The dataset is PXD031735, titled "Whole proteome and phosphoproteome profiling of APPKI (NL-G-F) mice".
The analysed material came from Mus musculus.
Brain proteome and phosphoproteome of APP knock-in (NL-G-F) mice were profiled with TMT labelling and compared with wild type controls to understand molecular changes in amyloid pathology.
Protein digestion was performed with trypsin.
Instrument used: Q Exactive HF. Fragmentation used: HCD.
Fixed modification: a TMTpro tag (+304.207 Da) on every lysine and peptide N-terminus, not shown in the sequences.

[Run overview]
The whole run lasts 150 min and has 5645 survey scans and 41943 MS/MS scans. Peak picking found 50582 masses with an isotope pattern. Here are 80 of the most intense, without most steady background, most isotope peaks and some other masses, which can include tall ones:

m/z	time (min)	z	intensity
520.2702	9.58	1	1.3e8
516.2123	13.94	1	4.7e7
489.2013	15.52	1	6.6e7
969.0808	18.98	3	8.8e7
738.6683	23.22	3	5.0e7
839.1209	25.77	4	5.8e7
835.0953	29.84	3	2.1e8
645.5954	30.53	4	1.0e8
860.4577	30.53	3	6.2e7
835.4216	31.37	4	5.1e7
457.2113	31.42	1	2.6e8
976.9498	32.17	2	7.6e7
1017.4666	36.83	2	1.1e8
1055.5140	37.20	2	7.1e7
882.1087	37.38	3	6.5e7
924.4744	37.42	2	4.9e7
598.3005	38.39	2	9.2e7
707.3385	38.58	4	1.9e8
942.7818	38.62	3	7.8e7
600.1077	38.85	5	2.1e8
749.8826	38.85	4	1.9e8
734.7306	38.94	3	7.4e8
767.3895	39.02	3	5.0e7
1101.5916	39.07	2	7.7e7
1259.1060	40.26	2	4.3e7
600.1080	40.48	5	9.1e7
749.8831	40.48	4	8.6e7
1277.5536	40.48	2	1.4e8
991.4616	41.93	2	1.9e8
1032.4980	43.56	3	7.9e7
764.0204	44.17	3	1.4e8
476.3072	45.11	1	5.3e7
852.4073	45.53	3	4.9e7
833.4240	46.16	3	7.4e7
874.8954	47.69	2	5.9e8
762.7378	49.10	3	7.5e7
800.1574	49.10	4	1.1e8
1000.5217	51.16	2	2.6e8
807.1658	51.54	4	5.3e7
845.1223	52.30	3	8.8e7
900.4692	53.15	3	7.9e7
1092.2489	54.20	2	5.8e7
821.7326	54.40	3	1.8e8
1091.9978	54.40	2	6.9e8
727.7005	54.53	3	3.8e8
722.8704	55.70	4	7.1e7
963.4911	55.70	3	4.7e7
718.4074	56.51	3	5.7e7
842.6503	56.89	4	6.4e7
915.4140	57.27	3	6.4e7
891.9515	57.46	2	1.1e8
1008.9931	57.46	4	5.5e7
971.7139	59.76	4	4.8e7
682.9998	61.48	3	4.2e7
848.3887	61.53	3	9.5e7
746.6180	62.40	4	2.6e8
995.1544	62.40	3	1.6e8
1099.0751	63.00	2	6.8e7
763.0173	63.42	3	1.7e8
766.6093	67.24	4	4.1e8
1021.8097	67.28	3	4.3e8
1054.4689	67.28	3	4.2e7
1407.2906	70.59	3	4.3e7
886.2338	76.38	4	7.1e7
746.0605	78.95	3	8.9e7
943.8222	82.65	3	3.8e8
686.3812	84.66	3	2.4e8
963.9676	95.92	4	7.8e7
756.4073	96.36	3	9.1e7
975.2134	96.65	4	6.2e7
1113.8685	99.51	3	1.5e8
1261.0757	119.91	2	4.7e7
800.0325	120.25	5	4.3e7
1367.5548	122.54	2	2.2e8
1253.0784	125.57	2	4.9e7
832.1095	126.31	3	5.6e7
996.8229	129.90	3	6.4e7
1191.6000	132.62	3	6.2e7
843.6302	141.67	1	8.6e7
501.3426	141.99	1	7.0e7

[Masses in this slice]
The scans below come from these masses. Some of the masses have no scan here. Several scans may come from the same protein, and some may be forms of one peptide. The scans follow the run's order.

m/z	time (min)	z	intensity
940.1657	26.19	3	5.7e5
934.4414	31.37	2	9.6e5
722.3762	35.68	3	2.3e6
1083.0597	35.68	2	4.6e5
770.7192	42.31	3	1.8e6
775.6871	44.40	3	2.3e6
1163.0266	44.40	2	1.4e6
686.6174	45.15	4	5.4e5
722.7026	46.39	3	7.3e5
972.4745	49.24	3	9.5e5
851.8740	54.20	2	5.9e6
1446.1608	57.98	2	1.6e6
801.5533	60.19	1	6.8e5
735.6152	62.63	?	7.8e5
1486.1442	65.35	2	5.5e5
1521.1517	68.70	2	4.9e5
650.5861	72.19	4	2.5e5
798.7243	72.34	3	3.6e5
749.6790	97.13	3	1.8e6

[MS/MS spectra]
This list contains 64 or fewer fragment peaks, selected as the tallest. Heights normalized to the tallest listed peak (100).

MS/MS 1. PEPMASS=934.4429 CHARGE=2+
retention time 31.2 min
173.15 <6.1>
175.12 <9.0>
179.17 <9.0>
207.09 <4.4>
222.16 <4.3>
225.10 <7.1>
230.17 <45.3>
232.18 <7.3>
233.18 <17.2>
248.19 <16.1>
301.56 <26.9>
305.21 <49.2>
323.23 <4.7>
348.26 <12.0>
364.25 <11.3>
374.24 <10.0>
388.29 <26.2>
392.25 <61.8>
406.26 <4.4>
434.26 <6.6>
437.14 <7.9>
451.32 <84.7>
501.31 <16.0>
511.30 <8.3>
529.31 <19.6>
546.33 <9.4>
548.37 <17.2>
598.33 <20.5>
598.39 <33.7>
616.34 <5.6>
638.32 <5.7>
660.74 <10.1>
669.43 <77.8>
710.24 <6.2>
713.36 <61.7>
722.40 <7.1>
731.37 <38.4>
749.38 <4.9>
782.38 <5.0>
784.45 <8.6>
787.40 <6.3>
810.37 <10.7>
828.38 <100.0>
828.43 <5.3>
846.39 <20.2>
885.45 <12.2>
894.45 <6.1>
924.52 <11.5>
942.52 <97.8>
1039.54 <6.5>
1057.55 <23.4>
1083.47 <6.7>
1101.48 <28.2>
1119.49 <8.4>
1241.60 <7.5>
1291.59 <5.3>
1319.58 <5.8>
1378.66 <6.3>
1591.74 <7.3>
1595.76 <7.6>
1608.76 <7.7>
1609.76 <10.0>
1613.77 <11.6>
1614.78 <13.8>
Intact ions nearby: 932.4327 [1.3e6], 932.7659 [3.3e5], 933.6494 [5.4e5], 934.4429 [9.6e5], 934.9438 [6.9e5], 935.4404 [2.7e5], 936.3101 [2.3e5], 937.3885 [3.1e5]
Peak labels: 305.21 -> whole tag; 364.25 -> a1; 392.25 -> b1; 451.32 -> y1; 501.31 -> a2; 511.30 -> b2-18; 529.31 -> b2; 598.33 -> b3-98; 598.39 -> y2; 669.43 -> y3; 713.36 -> b4-98; 784.45 -> y4; 828.38 -> b5-98; 885.45 -> precursor-98^2+; 924.52 -> y6-18; 942.52 -> y6; 1039.54 -> y7-18; 1057.55 -> y7; 1101.48 -> b8-98; 1241.60 -> y9-98; 1319.58 -> b10-98; 1378.66 -> y10-98
Likeliest peptide: SHS(+79.97)DN(+0.98)GTDAFK
Probability: 90%
Also possible: n/a

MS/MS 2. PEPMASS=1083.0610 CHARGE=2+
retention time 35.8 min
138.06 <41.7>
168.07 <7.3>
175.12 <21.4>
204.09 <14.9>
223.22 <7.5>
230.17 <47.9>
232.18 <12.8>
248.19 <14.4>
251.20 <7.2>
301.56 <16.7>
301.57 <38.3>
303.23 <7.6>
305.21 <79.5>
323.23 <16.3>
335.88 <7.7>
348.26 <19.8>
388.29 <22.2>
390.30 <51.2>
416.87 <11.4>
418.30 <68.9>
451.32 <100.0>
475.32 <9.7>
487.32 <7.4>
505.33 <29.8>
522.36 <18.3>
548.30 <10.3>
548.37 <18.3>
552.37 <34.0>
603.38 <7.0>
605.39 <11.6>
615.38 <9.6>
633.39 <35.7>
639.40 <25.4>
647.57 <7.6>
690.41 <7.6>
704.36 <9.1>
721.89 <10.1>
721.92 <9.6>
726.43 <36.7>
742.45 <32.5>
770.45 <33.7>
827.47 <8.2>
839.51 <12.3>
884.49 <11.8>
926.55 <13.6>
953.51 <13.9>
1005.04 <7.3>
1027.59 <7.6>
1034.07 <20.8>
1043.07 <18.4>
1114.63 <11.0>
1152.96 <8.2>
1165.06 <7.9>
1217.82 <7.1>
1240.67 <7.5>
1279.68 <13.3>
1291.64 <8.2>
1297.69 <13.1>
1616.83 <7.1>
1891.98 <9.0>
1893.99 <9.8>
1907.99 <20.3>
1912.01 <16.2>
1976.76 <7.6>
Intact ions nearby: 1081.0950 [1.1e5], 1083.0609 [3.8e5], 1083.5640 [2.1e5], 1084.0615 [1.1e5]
Peak labels: 305.21 -> whole tag; 390.30 -> a1; 418.30 -> b1; 451.32 -> y1; 487.32 -> b2-18; 505.33 -> b2; 552.37 -> y2; 605.39 -> a3; 615.38 -> b3-18; 633.39 -> b3; 639.40 -> y3; 726.43 -> y4; 742.45 -> a4; 770.45 -> b4; 827.47 -> b5; 839.51 -> y5; 884.49 -> b6; 926.55 -> y6; 953.51 -> b7-98; 1027.59 -> y7; 1034.07 -> precursor-98^2+; 1114.63 -> y8; 1240.67 -> y10-98; 1297.69 -> y11-98; 1616.83 -> b14-98
Likeliest peptide: ISQHGGS(+79.97)STSLSSTK
Probability: 95%
Also possible: n/a

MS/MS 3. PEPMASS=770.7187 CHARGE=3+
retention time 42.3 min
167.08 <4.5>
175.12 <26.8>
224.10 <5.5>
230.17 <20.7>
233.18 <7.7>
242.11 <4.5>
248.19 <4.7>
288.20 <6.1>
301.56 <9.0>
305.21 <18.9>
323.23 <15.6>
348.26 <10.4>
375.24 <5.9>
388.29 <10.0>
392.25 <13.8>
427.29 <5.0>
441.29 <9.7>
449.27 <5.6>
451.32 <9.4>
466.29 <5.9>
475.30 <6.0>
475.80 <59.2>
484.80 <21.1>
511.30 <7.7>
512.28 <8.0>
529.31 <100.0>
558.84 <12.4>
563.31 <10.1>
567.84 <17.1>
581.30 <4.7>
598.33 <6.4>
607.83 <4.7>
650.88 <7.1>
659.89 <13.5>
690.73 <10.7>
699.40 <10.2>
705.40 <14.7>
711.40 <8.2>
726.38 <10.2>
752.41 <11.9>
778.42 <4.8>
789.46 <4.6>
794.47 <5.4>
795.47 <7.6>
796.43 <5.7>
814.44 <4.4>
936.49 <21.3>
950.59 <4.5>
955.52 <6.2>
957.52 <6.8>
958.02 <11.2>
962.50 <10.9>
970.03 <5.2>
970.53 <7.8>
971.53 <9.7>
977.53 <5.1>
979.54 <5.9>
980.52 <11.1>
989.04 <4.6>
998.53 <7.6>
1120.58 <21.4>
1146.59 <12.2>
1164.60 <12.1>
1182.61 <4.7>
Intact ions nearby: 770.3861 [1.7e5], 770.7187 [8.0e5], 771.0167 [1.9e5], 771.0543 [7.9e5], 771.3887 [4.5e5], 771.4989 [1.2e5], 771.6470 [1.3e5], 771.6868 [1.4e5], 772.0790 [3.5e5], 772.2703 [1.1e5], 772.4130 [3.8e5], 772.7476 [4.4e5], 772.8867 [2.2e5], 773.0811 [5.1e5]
Peak labels: 175.12 -> y1; 224.10 -> internal PGS-18; 242.11 -> internal PGS; 288.20 -> y2; 305.21 -> whole tag; 375.24 -> y3; 392.25 -> b1; 441.29 -> b3^2+; 449.27 -> b2; 475.80 -> b4-98^2+; 511.30 -> y5-18; 512.28 -> y5-17; 529.31 -> y5; 567.84 -> b6-98^2+; 598.33 -> y6-98; 607.83 -> b6-18^2+; 659.89 -> b8-98^2+; 796.43 -> y8-98; 950.59 -> b4-98; 980.52 -> y10-98; 1164.60 -> y12-98
Likeliest peptide: SGKS(+79.97)PSPSPTS(+79.97)PGSLR
Probability: 65%
Also possible: SGKS(+79.97)PS(+79.97)PSPTSPGSLR, probability 25%
Positional isomers that this scan does not fully resolve.

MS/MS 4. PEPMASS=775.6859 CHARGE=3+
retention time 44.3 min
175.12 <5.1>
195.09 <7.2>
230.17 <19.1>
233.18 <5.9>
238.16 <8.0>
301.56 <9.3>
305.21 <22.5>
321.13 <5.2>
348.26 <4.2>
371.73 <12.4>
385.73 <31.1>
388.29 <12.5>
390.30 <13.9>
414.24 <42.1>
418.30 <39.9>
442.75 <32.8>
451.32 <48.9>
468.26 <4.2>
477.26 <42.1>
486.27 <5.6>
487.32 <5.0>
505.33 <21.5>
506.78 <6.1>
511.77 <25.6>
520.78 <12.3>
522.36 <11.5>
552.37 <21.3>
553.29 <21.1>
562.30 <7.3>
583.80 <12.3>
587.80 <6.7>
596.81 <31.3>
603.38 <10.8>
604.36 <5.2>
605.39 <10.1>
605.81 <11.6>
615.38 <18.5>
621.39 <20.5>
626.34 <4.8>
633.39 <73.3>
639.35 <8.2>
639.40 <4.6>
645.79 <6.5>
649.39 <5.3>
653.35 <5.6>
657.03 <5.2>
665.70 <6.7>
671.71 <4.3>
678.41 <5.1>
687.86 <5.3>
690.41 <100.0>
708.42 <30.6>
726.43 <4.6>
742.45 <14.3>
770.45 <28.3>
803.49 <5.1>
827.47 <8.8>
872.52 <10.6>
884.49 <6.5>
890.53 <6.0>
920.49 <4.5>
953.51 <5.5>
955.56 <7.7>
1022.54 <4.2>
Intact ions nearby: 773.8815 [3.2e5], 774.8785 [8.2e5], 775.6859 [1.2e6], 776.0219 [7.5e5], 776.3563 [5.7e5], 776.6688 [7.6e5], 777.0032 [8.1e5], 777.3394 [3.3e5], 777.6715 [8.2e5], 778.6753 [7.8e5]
Peak labels: 195.09 -> internal HG; 305.21 -> whole tag; 385.73 -> b4^2+; 390.30 -> a1; 414.24 -> b5^2+; 418.30 -> b1; 442.75 -> b6^2+; 451.32 -> y1; 477.26 -> b7-98^2+; 487.32 -> b2-18; 505.33 -> b2; 520.78 -> b8-98^2+; 552.37 -> y2; 605.39 -> a3; 615.38 -> b3-18; 621.39 -> y3-18; 633.39 -> b3; 639.40 -> y3; 708.42 -> y4-18; 726.43 -> y4; 742.45 -> a4; 770.45 -> b4; 827.47 -> b5; 884.49 -> b6; 953.51 -> b7-98
Likeliest peptide: ISQHGGS(+79.97)ST(+79.97)S(+79.97)LSSTK
Probability: 20%
Also possible: ISQHGGSS(+79.97)T(+79.97)S(+79.97)LSSTK, probability 20%; ISQHGGS(+79.97)STS(+79.97)LS(+79.97)STK, probability 10%; ISQHGGSS(+79.97)TS(+79.97)LS(+79.97)STK, probability 10%
Positional isomers that this scan does not fully resolve.

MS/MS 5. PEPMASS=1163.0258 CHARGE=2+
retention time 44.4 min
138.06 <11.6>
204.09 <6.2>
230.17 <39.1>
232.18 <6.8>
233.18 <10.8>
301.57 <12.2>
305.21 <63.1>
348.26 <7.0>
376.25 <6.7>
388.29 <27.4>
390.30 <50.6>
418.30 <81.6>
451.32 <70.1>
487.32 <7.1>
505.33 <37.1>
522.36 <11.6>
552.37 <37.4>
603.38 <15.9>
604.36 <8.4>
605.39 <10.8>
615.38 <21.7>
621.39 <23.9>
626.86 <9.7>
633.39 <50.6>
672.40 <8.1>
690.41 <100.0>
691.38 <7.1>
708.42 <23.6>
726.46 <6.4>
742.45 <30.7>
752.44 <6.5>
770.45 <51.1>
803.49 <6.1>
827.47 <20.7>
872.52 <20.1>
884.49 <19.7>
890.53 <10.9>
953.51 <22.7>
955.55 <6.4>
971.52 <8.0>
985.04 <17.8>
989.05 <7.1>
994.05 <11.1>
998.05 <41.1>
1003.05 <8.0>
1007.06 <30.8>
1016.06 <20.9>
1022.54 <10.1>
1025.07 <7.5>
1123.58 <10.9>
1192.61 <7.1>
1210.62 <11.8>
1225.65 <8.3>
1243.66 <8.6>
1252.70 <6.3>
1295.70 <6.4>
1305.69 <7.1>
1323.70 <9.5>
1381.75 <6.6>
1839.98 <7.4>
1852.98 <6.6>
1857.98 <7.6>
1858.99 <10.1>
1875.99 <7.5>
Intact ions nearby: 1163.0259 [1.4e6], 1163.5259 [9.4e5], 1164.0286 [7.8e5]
Peak labels: 305.21 -> whole tag; 390.30 -> a1; 418.30 -> b1; 451.32 -> y1; 487.32 -> b2-18; 505.33 -> b2; 552.37 -> y2; 605.39 -> a3; 615.38 -> b3-18; 621.39 -> y3-98; 633.39 -> b3; 708.42 -> y4-98; 742.45 -> a4; 752.44 -> b4-18; 770.45 -> b4; 827.47 -> b5; 884.49 -> b6; 953.51 -> b7-18; 971.52 -> b7
Likeliest peptide: ISQHGGSS(+79.97)TS(+79.97)LSS(+79.97)TK
Probability: 30%
Also possible: ISQHGGSST(+79.97)S(+79.97)LSS(+79.97)TK, probability 25%; ISQHGGSS(+79.97)T(+79.97)SLSS(+79.97)TK, probability 25%
Positional isomers that this scan does not fully resolve.

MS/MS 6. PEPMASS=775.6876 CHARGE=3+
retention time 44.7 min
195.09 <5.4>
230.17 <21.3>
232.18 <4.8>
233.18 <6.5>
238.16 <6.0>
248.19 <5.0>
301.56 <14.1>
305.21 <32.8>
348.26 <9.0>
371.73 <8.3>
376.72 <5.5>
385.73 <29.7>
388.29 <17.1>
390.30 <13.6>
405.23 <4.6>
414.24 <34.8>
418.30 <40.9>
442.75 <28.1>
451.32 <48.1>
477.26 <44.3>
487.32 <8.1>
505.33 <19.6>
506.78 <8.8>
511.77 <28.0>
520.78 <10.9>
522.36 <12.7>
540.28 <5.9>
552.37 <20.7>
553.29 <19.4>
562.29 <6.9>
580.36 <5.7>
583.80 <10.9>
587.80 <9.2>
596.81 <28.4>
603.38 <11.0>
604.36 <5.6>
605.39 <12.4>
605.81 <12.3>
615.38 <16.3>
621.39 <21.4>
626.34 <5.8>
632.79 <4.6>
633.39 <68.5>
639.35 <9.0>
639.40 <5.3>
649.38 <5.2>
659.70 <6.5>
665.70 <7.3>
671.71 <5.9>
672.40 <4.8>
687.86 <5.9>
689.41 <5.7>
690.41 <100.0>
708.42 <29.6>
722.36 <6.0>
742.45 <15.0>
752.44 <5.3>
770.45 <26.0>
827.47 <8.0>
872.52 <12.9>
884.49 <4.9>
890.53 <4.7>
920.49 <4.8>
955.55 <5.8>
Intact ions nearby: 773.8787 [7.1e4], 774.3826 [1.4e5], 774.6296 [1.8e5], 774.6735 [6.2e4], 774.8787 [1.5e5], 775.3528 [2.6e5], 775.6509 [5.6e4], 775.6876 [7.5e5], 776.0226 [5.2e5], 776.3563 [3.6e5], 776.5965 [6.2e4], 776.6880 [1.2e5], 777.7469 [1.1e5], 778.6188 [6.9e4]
Peak labels: 195.09 -> internal HG; 305.21 -> whole tag; 376.72 -> b4-18^2+; 385.73 -> b4^2+; 390.30 -> a1; 405.23 -> b5-18^2+; 414.24 -> b5^2+; 418.30 -> b1; 442.75 -> b6^2+; 451.32 -> y1; 477.26 -> b7-98^2+; 487.32 -> b2-18; 505.33 -> b2; 520.78 -> b8-98^2+; 552.37 -> y2; 605.39 -> a3; 615.38 -> b3-18; 621.39 -> y3-18; 633.39 -> b3; 639.40 -> y3; 708.42 -> y4-98; 742.45 -> a4; 752.44 -> b4-18; 770.45 -> b4; 827.47 -> b5; 884.49 -> b6
Likeliest peptide: ISQHGGS(+79.97)STS(+79.97)LS(+79.97)STK
Probability: 30%
Also possible: ISQHGGS(+79.97)ST(+79.97)SLS(+79.97)STK, probability 30%; ISQHGGS(+79.97)STS(+79.97)LSS(+79.97)TK, probability 10%; ISQHGGS(+79.97)ST(+79.97)SLSS(+79.97)TK, probability 10%
Positional isomers that this scan does not fully resolve.

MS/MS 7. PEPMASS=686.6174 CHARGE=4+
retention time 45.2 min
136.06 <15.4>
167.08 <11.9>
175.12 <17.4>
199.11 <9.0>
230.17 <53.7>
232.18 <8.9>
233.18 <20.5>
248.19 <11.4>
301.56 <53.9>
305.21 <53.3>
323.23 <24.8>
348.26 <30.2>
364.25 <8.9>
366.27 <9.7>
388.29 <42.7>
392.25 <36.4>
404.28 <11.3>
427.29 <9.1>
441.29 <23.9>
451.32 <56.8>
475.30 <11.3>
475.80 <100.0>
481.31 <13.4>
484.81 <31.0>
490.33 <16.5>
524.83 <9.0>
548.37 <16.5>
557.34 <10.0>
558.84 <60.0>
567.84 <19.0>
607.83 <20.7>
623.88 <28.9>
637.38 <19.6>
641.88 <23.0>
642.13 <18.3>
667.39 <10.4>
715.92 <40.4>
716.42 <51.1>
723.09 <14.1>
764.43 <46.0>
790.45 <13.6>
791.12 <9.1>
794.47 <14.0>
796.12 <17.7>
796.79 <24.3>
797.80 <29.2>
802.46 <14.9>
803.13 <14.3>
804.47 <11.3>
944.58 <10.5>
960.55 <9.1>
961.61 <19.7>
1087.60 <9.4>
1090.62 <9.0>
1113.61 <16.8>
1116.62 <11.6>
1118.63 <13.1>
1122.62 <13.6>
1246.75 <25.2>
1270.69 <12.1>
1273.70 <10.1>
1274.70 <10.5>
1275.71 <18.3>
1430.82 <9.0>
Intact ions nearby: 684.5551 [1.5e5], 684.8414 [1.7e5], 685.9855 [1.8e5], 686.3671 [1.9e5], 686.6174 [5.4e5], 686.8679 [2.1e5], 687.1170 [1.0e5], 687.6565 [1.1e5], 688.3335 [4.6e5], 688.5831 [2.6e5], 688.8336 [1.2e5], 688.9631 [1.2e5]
Peak labels: 305.21 -> whole tag; 364.25 -> a1; 392.25 -> b1; 441.29 -> b3^2+; 451.32 -> y1; 475.80 -> b4-98^2+; 481.31 -> y6^2+; 524.83 -> y7^2+; 607.83 -> b6-98^2+; 623.88 -> y9^2+; 667.39 -> y10^2+; 715.92 -> y11^2+; 716.42 -> y11^2+ isotope; 944.58 -> y6-17; 961.61 -> y6; 1246.75 -> y9; 1430.82 -> y11
Likeliest peptide: SGKS(+79.97)PS(+79.97)PSPTSPGSLRK selected as M+1
Probability: 98%
Also possible: n/a

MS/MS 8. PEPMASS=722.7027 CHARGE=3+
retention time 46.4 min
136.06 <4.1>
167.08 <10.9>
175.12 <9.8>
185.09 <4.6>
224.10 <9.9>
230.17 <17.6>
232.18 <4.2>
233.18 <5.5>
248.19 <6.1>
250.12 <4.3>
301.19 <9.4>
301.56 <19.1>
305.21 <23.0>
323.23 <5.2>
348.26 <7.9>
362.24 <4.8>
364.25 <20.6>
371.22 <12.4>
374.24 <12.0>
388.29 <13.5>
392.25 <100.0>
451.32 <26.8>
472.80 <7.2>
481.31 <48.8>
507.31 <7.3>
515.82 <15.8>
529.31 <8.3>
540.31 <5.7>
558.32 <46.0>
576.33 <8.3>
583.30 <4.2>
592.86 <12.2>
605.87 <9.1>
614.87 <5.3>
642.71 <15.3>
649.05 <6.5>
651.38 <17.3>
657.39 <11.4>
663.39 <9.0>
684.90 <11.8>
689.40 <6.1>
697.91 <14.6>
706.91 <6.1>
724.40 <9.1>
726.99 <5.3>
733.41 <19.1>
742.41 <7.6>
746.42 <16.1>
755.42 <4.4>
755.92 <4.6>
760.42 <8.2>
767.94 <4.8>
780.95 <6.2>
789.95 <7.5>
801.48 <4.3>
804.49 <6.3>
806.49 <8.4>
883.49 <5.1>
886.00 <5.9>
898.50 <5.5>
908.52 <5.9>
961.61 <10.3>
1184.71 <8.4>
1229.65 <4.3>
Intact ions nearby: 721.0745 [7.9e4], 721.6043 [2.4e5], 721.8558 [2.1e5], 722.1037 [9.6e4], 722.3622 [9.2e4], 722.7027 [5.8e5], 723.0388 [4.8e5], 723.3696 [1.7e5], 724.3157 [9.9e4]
Peak labels: 305.21 -> whole tag; 364.25 -> a1; 392.25 -> b1; 451.32 -> y1; 472.80 -> y6-17^2+; 481.31 -> y6^2+; 515.82 -> y7-98^2+; 558.32 -> b3-98; 614.87 -> y9-98^2+; 706.91 -> y11-98^2+; 742.41 -> b5-98; 961.61 -> y6
Likeliest peptide: SPS(+79.97)PSPTS(+79.97)PGSLRK
Probability: 50%
Also possible: SPSPS(+79.97)PTS(+79.97)PGSLRK, probability 40%
Positional isomers that this scan does not fully resolve.

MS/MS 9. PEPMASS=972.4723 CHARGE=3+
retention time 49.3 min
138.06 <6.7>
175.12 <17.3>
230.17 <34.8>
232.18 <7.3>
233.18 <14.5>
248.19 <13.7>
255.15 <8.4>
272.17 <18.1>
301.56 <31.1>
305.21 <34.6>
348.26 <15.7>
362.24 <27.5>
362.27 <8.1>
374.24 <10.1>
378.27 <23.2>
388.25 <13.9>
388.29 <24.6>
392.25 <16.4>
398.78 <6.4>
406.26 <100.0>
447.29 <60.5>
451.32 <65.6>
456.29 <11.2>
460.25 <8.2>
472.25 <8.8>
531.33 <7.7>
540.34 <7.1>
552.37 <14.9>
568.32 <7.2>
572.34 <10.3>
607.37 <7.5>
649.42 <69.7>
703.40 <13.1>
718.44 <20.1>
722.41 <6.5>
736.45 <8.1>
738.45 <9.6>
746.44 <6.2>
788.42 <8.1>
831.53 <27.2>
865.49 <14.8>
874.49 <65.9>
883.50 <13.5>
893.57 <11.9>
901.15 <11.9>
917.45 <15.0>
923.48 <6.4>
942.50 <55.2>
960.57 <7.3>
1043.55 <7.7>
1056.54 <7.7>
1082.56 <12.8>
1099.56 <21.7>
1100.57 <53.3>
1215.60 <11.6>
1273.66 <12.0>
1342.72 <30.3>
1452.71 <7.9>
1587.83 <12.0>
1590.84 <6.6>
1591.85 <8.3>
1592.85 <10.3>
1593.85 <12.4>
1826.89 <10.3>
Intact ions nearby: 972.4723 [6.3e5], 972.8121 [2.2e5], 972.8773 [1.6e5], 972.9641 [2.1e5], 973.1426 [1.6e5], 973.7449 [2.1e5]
Peak labels: 175.12 -> y1; 255.15 -> y2-17; 272.17 -> y2; 305.21 -> whole tag; 392.25 -> b1; 447.29 -> b3-18^2+; 456.29 -> b3^2+; 460.25 -> y4; 531.33 -> b5-18^2+; 540.34 -> b5^2+; 893.57 -> b3-18; 942.50 -> y9; 1043.55 -> y10; 1082.56 -> y11-18; 1100.57 -> y11; 1215.60 -> y12
Likeliest peptide: SKSPAS(+79.97)T(+79.97)SSVN(+0.98)GTPGSQLSTPR
Probability: 85%
Also possible: n/a

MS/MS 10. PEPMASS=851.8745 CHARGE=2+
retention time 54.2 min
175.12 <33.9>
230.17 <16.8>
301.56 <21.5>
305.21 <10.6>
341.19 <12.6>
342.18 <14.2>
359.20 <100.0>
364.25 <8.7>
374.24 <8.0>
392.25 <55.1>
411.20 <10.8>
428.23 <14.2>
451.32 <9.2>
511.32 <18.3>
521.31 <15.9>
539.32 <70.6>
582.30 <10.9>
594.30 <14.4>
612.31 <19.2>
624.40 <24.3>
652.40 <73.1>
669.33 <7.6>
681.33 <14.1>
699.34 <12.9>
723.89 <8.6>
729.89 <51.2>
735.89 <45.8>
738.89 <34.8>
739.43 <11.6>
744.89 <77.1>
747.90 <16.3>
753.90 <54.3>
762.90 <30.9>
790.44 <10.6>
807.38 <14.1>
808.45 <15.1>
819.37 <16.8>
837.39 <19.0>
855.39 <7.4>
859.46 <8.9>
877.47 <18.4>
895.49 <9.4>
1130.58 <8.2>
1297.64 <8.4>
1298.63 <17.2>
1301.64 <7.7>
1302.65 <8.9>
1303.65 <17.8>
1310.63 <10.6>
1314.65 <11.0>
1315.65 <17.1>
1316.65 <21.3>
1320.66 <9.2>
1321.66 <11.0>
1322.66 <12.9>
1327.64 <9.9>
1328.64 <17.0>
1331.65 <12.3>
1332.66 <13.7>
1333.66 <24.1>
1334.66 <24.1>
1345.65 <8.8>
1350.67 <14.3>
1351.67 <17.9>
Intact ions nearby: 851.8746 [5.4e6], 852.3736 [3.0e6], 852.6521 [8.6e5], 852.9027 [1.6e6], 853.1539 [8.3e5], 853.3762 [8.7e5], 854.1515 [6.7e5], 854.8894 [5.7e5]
Peak labels: 175.12 -> y1; 305.21 -> whole tag; 341.19 -> y3-18; 342.18 -> y3-17; 359.20 -> y3; 364.25 -> a1; 392.25 -> b1; 428.23 -> y4-98; 511.32 -> a2; 521.31 -> b2-18; 539.32 -> b2; 612.31 -> y6-98; 624.40 -> a3; 652.40 -> b3; 699.34 -> y7-98; 739.43 -> b4; 808.45 -> b5-98; 895.49 -> b6-98
Likeliest peptide: SFISS(+79.97)SPSS(+79.97)PSR
Probability: 90%
Also possible: SFISSS(+79.97)PSS(+79.97)PSR, probability 5%
Positional isomers that this scan does not fully resolve.

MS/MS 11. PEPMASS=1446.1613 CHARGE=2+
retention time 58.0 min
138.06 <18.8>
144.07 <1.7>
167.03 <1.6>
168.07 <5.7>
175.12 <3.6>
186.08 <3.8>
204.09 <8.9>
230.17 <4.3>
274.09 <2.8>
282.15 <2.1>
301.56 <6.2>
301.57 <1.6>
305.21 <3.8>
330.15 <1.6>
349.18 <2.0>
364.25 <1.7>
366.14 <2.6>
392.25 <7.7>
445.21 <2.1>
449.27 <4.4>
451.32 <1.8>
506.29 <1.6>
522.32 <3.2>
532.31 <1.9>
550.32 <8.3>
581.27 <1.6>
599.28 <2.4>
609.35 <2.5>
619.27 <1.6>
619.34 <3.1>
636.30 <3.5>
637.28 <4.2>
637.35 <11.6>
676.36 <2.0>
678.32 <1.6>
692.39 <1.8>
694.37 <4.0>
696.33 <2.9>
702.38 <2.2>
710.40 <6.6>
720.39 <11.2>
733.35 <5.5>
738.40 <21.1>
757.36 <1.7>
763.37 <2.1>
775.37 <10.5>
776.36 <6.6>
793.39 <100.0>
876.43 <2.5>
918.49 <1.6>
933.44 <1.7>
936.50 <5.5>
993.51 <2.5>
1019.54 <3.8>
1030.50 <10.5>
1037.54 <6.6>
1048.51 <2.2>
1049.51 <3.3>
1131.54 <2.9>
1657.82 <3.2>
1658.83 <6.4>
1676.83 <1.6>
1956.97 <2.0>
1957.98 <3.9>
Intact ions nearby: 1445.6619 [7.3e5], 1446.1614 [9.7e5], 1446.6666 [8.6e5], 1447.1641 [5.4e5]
Peak labels: 175.12 -> y1; 305.21 -> whole tag; 449.27 -> b2; 506.29 -> b3; 933.44 -> b6; 1030.50 -> b7
Likeliest peptide: GSGFT(+79.97)VPGGTEELPEEEGGGGSSGRR selected as M+1
Probability: 80%
Also possible: n/a

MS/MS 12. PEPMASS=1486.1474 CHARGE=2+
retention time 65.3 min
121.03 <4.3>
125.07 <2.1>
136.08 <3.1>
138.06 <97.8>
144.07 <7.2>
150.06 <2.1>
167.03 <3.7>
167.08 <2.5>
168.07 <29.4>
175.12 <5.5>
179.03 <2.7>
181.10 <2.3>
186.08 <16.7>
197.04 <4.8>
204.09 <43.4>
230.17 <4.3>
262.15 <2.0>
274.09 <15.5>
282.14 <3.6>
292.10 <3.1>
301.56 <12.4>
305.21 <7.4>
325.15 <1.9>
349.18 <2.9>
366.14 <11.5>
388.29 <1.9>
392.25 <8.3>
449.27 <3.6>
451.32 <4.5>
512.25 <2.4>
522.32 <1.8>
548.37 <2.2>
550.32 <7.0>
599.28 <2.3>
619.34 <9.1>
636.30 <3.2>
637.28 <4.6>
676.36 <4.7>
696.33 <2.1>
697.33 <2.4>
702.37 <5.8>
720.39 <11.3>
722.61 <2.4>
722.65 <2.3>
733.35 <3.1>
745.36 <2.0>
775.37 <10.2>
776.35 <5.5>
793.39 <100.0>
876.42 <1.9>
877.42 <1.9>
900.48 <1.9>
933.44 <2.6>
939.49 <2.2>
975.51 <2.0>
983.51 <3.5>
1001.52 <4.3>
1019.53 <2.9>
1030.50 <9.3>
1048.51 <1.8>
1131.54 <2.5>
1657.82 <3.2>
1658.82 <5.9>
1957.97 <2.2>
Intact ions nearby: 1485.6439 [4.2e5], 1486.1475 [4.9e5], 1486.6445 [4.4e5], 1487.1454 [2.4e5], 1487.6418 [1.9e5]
Peak labels: 175.12 -> y1; 305.21 -> whole tag; 449.27 -> b2; 933.44 -> b6; 1030.50 -> b7
Likeliest peptide: GSGFT(+79.97)VPGGTEELPEEEGGGGSS(+79.97)GRR selected as M+1
Probability: 25%
Also possible: GSGFT(+79.97)VPGGTEELPEEEGGGGS(+79.97)SGRR selected as M+1, probability 20%; GSGFT(+79.97)VPGGT(+79.97)EELPEEEGGGGSSGRR selected as M+1, probability 5%
Positional isomers that this scan does not fully resolve.

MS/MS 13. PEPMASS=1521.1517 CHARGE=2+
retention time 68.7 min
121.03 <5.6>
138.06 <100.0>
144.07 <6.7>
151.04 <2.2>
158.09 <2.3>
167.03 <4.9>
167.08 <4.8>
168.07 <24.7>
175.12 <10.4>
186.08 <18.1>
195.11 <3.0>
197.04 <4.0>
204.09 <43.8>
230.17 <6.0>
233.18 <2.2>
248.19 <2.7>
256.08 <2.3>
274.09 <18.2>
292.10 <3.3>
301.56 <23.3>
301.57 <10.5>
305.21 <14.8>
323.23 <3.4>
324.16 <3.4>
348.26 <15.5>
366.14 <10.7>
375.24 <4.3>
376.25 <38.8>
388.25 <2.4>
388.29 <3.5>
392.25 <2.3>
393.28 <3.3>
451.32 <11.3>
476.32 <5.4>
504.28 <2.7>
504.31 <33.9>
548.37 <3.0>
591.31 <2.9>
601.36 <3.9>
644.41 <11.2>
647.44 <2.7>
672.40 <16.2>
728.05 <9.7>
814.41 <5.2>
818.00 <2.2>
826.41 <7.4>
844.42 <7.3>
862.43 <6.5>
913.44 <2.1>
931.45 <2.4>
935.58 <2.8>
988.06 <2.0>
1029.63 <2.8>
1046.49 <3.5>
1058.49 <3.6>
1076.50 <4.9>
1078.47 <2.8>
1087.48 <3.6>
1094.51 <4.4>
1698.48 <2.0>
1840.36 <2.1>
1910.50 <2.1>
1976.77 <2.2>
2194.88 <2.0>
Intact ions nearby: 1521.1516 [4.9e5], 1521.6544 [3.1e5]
Peak labels: 158.09 -> y1-17; 175.12 -> y1; 305.21 -> whole tag; 324.16 -> internal PPE; 348.26 -> a1; 375.24 -> y3; 376.25 -> b1; 476.32 -> a2; 504.28 -> y4; 504.31 -> b2; 591.31 -> y5; 601.36 -> b3; 644.41 -> a4; 672.40 -> b4; 844.42 -> y8-18; 862.43 -> y8; 931.45 -> y9-98; 1094.51 -> y10-98
Likeliest peptide: AQPAPPELNS(+79.97)ESEDYS(+79.97)PSSSETVR
Probability: 45%
Also possible: AQPAPPELNSES(+79.97)EDYS(+79.97)PSSSETVR, probability 40%
Positional isomers that this scan does not fully resolve.

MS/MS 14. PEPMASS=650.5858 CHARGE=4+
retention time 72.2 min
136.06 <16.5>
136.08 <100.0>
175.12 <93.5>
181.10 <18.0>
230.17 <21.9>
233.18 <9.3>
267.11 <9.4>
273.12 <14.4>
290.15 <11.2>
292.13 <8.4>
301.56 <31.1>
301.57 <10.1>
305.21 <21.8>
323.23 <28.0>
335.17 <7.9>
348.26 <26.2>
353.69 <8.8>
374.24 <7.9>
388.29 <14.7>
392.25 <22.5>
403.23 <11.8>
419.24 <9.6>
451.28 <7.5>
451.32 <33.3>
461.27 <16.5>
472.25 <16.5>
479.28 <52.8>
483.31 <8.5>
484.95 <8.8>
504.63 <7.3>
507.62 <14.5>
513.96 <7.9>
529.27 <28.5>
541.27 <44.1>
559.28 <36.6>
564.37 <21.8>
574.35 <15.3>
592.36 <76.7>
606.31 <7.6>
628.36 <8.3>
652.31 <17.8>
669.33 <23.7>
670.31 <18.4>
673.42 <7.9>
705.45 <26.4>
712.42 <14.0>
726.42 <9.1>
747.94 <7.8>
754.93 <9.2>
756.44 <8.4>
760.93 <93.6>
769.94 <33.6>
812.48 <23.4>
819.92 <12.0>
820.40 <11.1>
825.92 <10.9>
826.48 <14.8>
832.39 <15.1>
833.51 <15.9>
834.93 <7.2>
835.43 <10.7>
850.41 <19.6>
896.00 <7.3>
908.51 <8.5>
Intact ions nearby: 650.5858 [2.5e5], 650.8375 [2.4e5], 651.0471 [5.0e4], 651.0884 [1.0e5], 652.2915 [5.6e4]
Peak labels: 136.08 -> Imm-Y; 175.12 -> y1; 267.11 -> internal HE; 273.12 -> y2-17; 290.15 -> y2; 292.13 -> internal YQ; 305.21 -> whole tag; 392.25 -> b1; 403.23 -> y3; 419.24 -> b8^3+; 451.28 -> a2; 461.27 -> b2-18; 472.25 -> y4-98; 479.28 -> b2; 559.28 -> y5-98; 564.37 -> a3; 574.35 -> b3-18; 592.36 -> b3; 628.36 -> b8^2+; 705.45 -> b4; 726.42 -> b10^2+; 760.93 -> b11-18^2+; 769.94 -> b11^2+; 826.48 -> b12^2+; 833.51 -> b5; 834.93 -> y14-98^2+; 835.43 -> y14-98^2+ isotope; 850.41 -> y7-98
Likeliest peptide: SSILQHERPVSIYQSS(+79.97)IDR
Probability: 90%
Also possible: SSILQHERPVSIYQS(+79.97)SIDR, probability 5%
Positional isomers that this scan does not fully resolve.

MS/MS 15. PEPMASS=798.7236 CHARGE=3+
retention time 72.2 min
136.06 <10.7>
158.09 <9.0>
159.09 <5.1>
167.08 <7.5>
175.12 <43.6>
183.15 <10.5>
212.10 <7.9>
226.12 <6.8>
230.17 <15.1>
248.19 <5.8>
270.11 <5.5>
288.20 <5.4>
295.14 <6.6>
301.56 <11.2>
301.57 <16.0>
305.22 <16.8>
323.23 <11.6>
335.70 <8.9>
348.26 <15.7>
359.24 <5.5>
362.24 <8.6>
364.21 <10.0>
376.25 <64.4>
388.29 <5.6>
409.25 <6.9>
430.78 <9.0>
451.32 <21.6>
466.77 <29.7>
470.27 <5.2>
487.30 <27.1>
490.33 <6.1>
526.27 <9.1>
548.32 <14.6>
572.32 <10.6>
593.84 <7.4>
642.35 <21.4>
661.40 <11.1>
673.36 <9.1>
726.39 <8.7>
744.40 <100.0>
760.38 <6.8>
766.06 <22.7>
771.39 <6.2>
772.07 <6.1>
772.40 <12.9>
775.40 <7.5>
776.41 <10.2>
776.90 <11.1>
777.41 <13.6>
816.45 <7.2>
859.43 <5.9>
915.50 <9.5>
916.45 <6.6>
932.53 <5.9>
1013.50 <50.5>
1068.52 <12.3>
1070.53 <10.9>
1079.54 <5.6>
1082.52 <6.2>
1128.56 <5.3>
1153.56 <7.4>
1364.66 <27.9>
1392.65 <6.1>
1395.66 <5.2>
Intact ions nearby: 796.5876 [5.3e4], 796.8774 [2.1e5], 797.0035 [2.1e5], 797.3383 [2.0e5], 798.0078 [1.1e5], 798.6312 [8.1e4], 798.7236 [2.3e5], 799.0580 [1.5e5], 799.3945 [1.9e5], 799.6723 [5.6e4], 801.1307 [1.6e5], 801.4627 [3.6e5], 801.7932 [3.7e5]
Peak labels: 158.09 -> y1-17; 159.09 -> Imm-W; 175.12 -> y1; 212.10 -> internal PN; 270.11 -> internal PGD; 288.20 -> y2; 305.22 -> whole tag; 359.24 -> y3; 362.24 -> b1; 409.25 -> b4^2+; 466.77 -> b5^2+; 470.27 -> y4-17; 487.30 -> y4; 548.32 -> b2; 572.32 -> b7^2+; 642.35 -> b9-98^2+; 661.40 -> b3; 673.36 -> y6; 726.39 -> y7-18; 744.40 -> y7; 766.06 -> precursor-98^3+; 776.90 -> b12-98^2+; 859.43 -> y8; 915.50 -> b5-17; 916.45 -> y9; 932.53 -> b5; 1013.50 -> y10; 1082.52 -> y11-98; 1153.56 -> y12-98
Likeliest peptide: GWLRDPNAS(+79.97)PGDAGEQAIR
Probability: 99%
Also possible: n/a

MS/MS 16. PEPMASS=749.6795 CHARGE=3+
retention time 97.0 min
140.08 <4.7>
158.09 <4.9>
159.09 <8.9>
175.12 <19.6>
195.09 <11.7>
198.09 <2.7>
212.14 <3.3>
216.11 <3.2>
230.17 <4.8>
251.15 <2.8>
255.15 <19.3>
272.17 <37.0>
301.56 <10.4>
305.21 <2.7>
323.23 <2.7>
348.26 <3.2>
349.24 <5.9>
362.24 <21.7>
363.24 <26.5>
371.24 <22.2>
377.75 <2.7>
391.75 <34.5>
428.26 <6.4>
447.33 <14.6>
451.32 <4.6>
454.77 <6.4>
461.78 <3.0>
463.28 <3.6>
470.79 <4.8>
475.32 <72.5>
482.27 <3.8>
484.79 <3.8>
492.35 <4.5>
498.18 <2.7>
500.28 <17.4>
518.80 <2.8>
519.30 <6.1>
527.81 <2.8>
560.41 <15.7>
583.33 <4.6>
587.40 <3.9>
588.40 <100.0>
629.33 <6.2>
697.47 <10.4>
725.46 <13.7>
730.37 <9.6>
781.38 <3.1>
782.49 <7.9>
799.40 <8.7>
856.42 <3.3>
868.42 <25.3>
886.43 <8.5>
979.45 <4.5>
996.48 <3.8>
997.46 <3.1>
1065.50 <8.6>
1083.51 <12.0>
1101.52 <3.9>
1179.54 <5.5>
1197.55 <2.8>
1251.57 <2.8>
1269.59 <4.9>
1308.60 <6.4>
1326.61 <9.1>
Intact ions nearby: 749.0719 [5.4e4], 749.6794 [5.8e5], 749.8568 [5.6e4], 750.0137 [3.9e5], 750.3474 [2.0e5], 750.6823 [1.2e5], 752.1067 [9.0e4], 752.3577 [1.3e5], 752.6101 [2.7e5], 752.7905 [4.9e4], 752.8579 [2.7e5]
Peak labels: 158.09 -> y1-17; 159.09 -> Imm-W; 175.12 -> y1; 195.09 -> internal HG; 251.15 -> internal LH; 255.15 -> y2-17; 272.17 -> y2; 305.21 -> whole tag; 362.24 -> b1; 363.24 -> b4^2+; 371.24 -> y3; 391.75 -> b5^2+; 447.33 -> a2; 475.32 -> b2; 482.27 -> y4-18; 484.79 -> b6^2+; 500.28 -> y4; 519.30 -> b7-98^2+; 560.41 -> a3; 583.33 -> b8-98^2+; 588.40 -> b3; 629.33 -> y5; 697.47 -> a4; 725.46 -> b4; 730.37 -> y6; 782.49 -> b5; 799.40 -> y7-98; 886.43 -> y8-98
Likeliest peptide: GLLHGWS(+79.97)QSS(+79.97)TEEVPR
Probability: 80%
Also possible: GLLHGWS(+79.97)QS(+79.97)STEEVPR, probability 15%
Positional isomers that this scan does not fully resolve.

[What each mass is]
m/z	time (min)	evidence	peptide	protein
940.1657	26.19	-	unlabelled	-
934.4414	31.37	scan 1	SHS(+79.97)DN(+0.98)GTDAFK	Sorbs2
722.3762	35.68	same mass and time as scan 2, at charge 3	ISQHGGS(+79.97)STSLSSTK	Dclk1
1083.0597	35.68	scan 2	ISQHGGS(+79.97)STSLSSTK	Dclk1
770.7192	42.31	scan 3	SGKS(+79.97)PSPSPTS(+79.97)PGSLR (site uncertain)	Dclk1
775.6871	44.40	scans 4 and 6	ISQHGGS(+79.97)STS(+79.97)LS(+79.97)STK (only a guess)	Dclk1, if the peptide is right
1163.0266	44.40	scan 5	ISQHGGSS(+79.97)TS(+79.97)LSS(+79.97)TK (only a guess)	Dclk1, if the peptide is right
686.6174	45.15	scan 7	SGKS(+79.97)PS(+79.97)PSPTSPGSLRK selected as M+1	Dclk1
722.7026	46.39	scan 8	SPS(+79.97)PSPTS(+79.97)PGSLRK (site uncertain)	Dclk1
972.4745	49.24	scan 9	SKSPAS(+79.97)T(+79.97)SSVN(+0.98)GTPGSQLSTPR	Dclk1
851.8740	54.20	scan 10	SFISS(+79.97)SPSS(+79.97)PSR (site uncertain)	Sorbs2
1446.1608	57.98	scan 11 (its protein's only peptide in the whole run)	GSGFT(+79.97)VPGGTEELPEEEGGGGSSGRR selected as M+1 (uncertain)	Med12, if the peptide is right (rests on one peptide)
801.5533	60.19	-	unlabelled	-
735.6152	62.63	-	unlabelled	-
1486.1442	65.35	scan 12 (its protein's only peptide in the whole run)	GSGFT(+79.97)VPGGTEELPEEEGGGGSS(+79.97)GRR selected as M+1 (only a guess)	Med12, if the peptide is right (rests on one peptide)
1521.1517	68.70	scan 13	AQPAPPELNS(+79.97)ESEDYS(+79.97)PSSSETVR (site uncertain)	Dclk1
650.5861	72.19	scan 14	SSILQHERPVSIYQSS(+79.97)IDR (site uncertain)	Sorbs2
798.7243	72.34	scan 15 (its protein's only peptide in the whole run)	GWLRDPNAS(+79.97)PGDAGEQAIR	Vcl (rests on one peptide)
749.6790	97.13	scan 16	GLLHGWS(+79.97)QSS(+79.97)TEEVPR (site uncertain)	Sorbs2

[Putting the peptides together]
- Scans 1, 10, 14 and 16: 4 peptides of Sorbin and SH3 domain-containing protein 2 (Sorbs2, Q3UTJ2). These scans cover residues 237-247, 300-318, 374-385 and 568-583 of its 1180 residues.
- Scans 2, 3, 7, 8, 9 and 13: 6 peptides of Serine/threonine-protein kinase DCLK1 (Dclk1, Q9JLM8). These scans cover residues 305-343, 346-360 and 727-750 of its 756 residues. Scans 4, 5 and 6 may belong here too.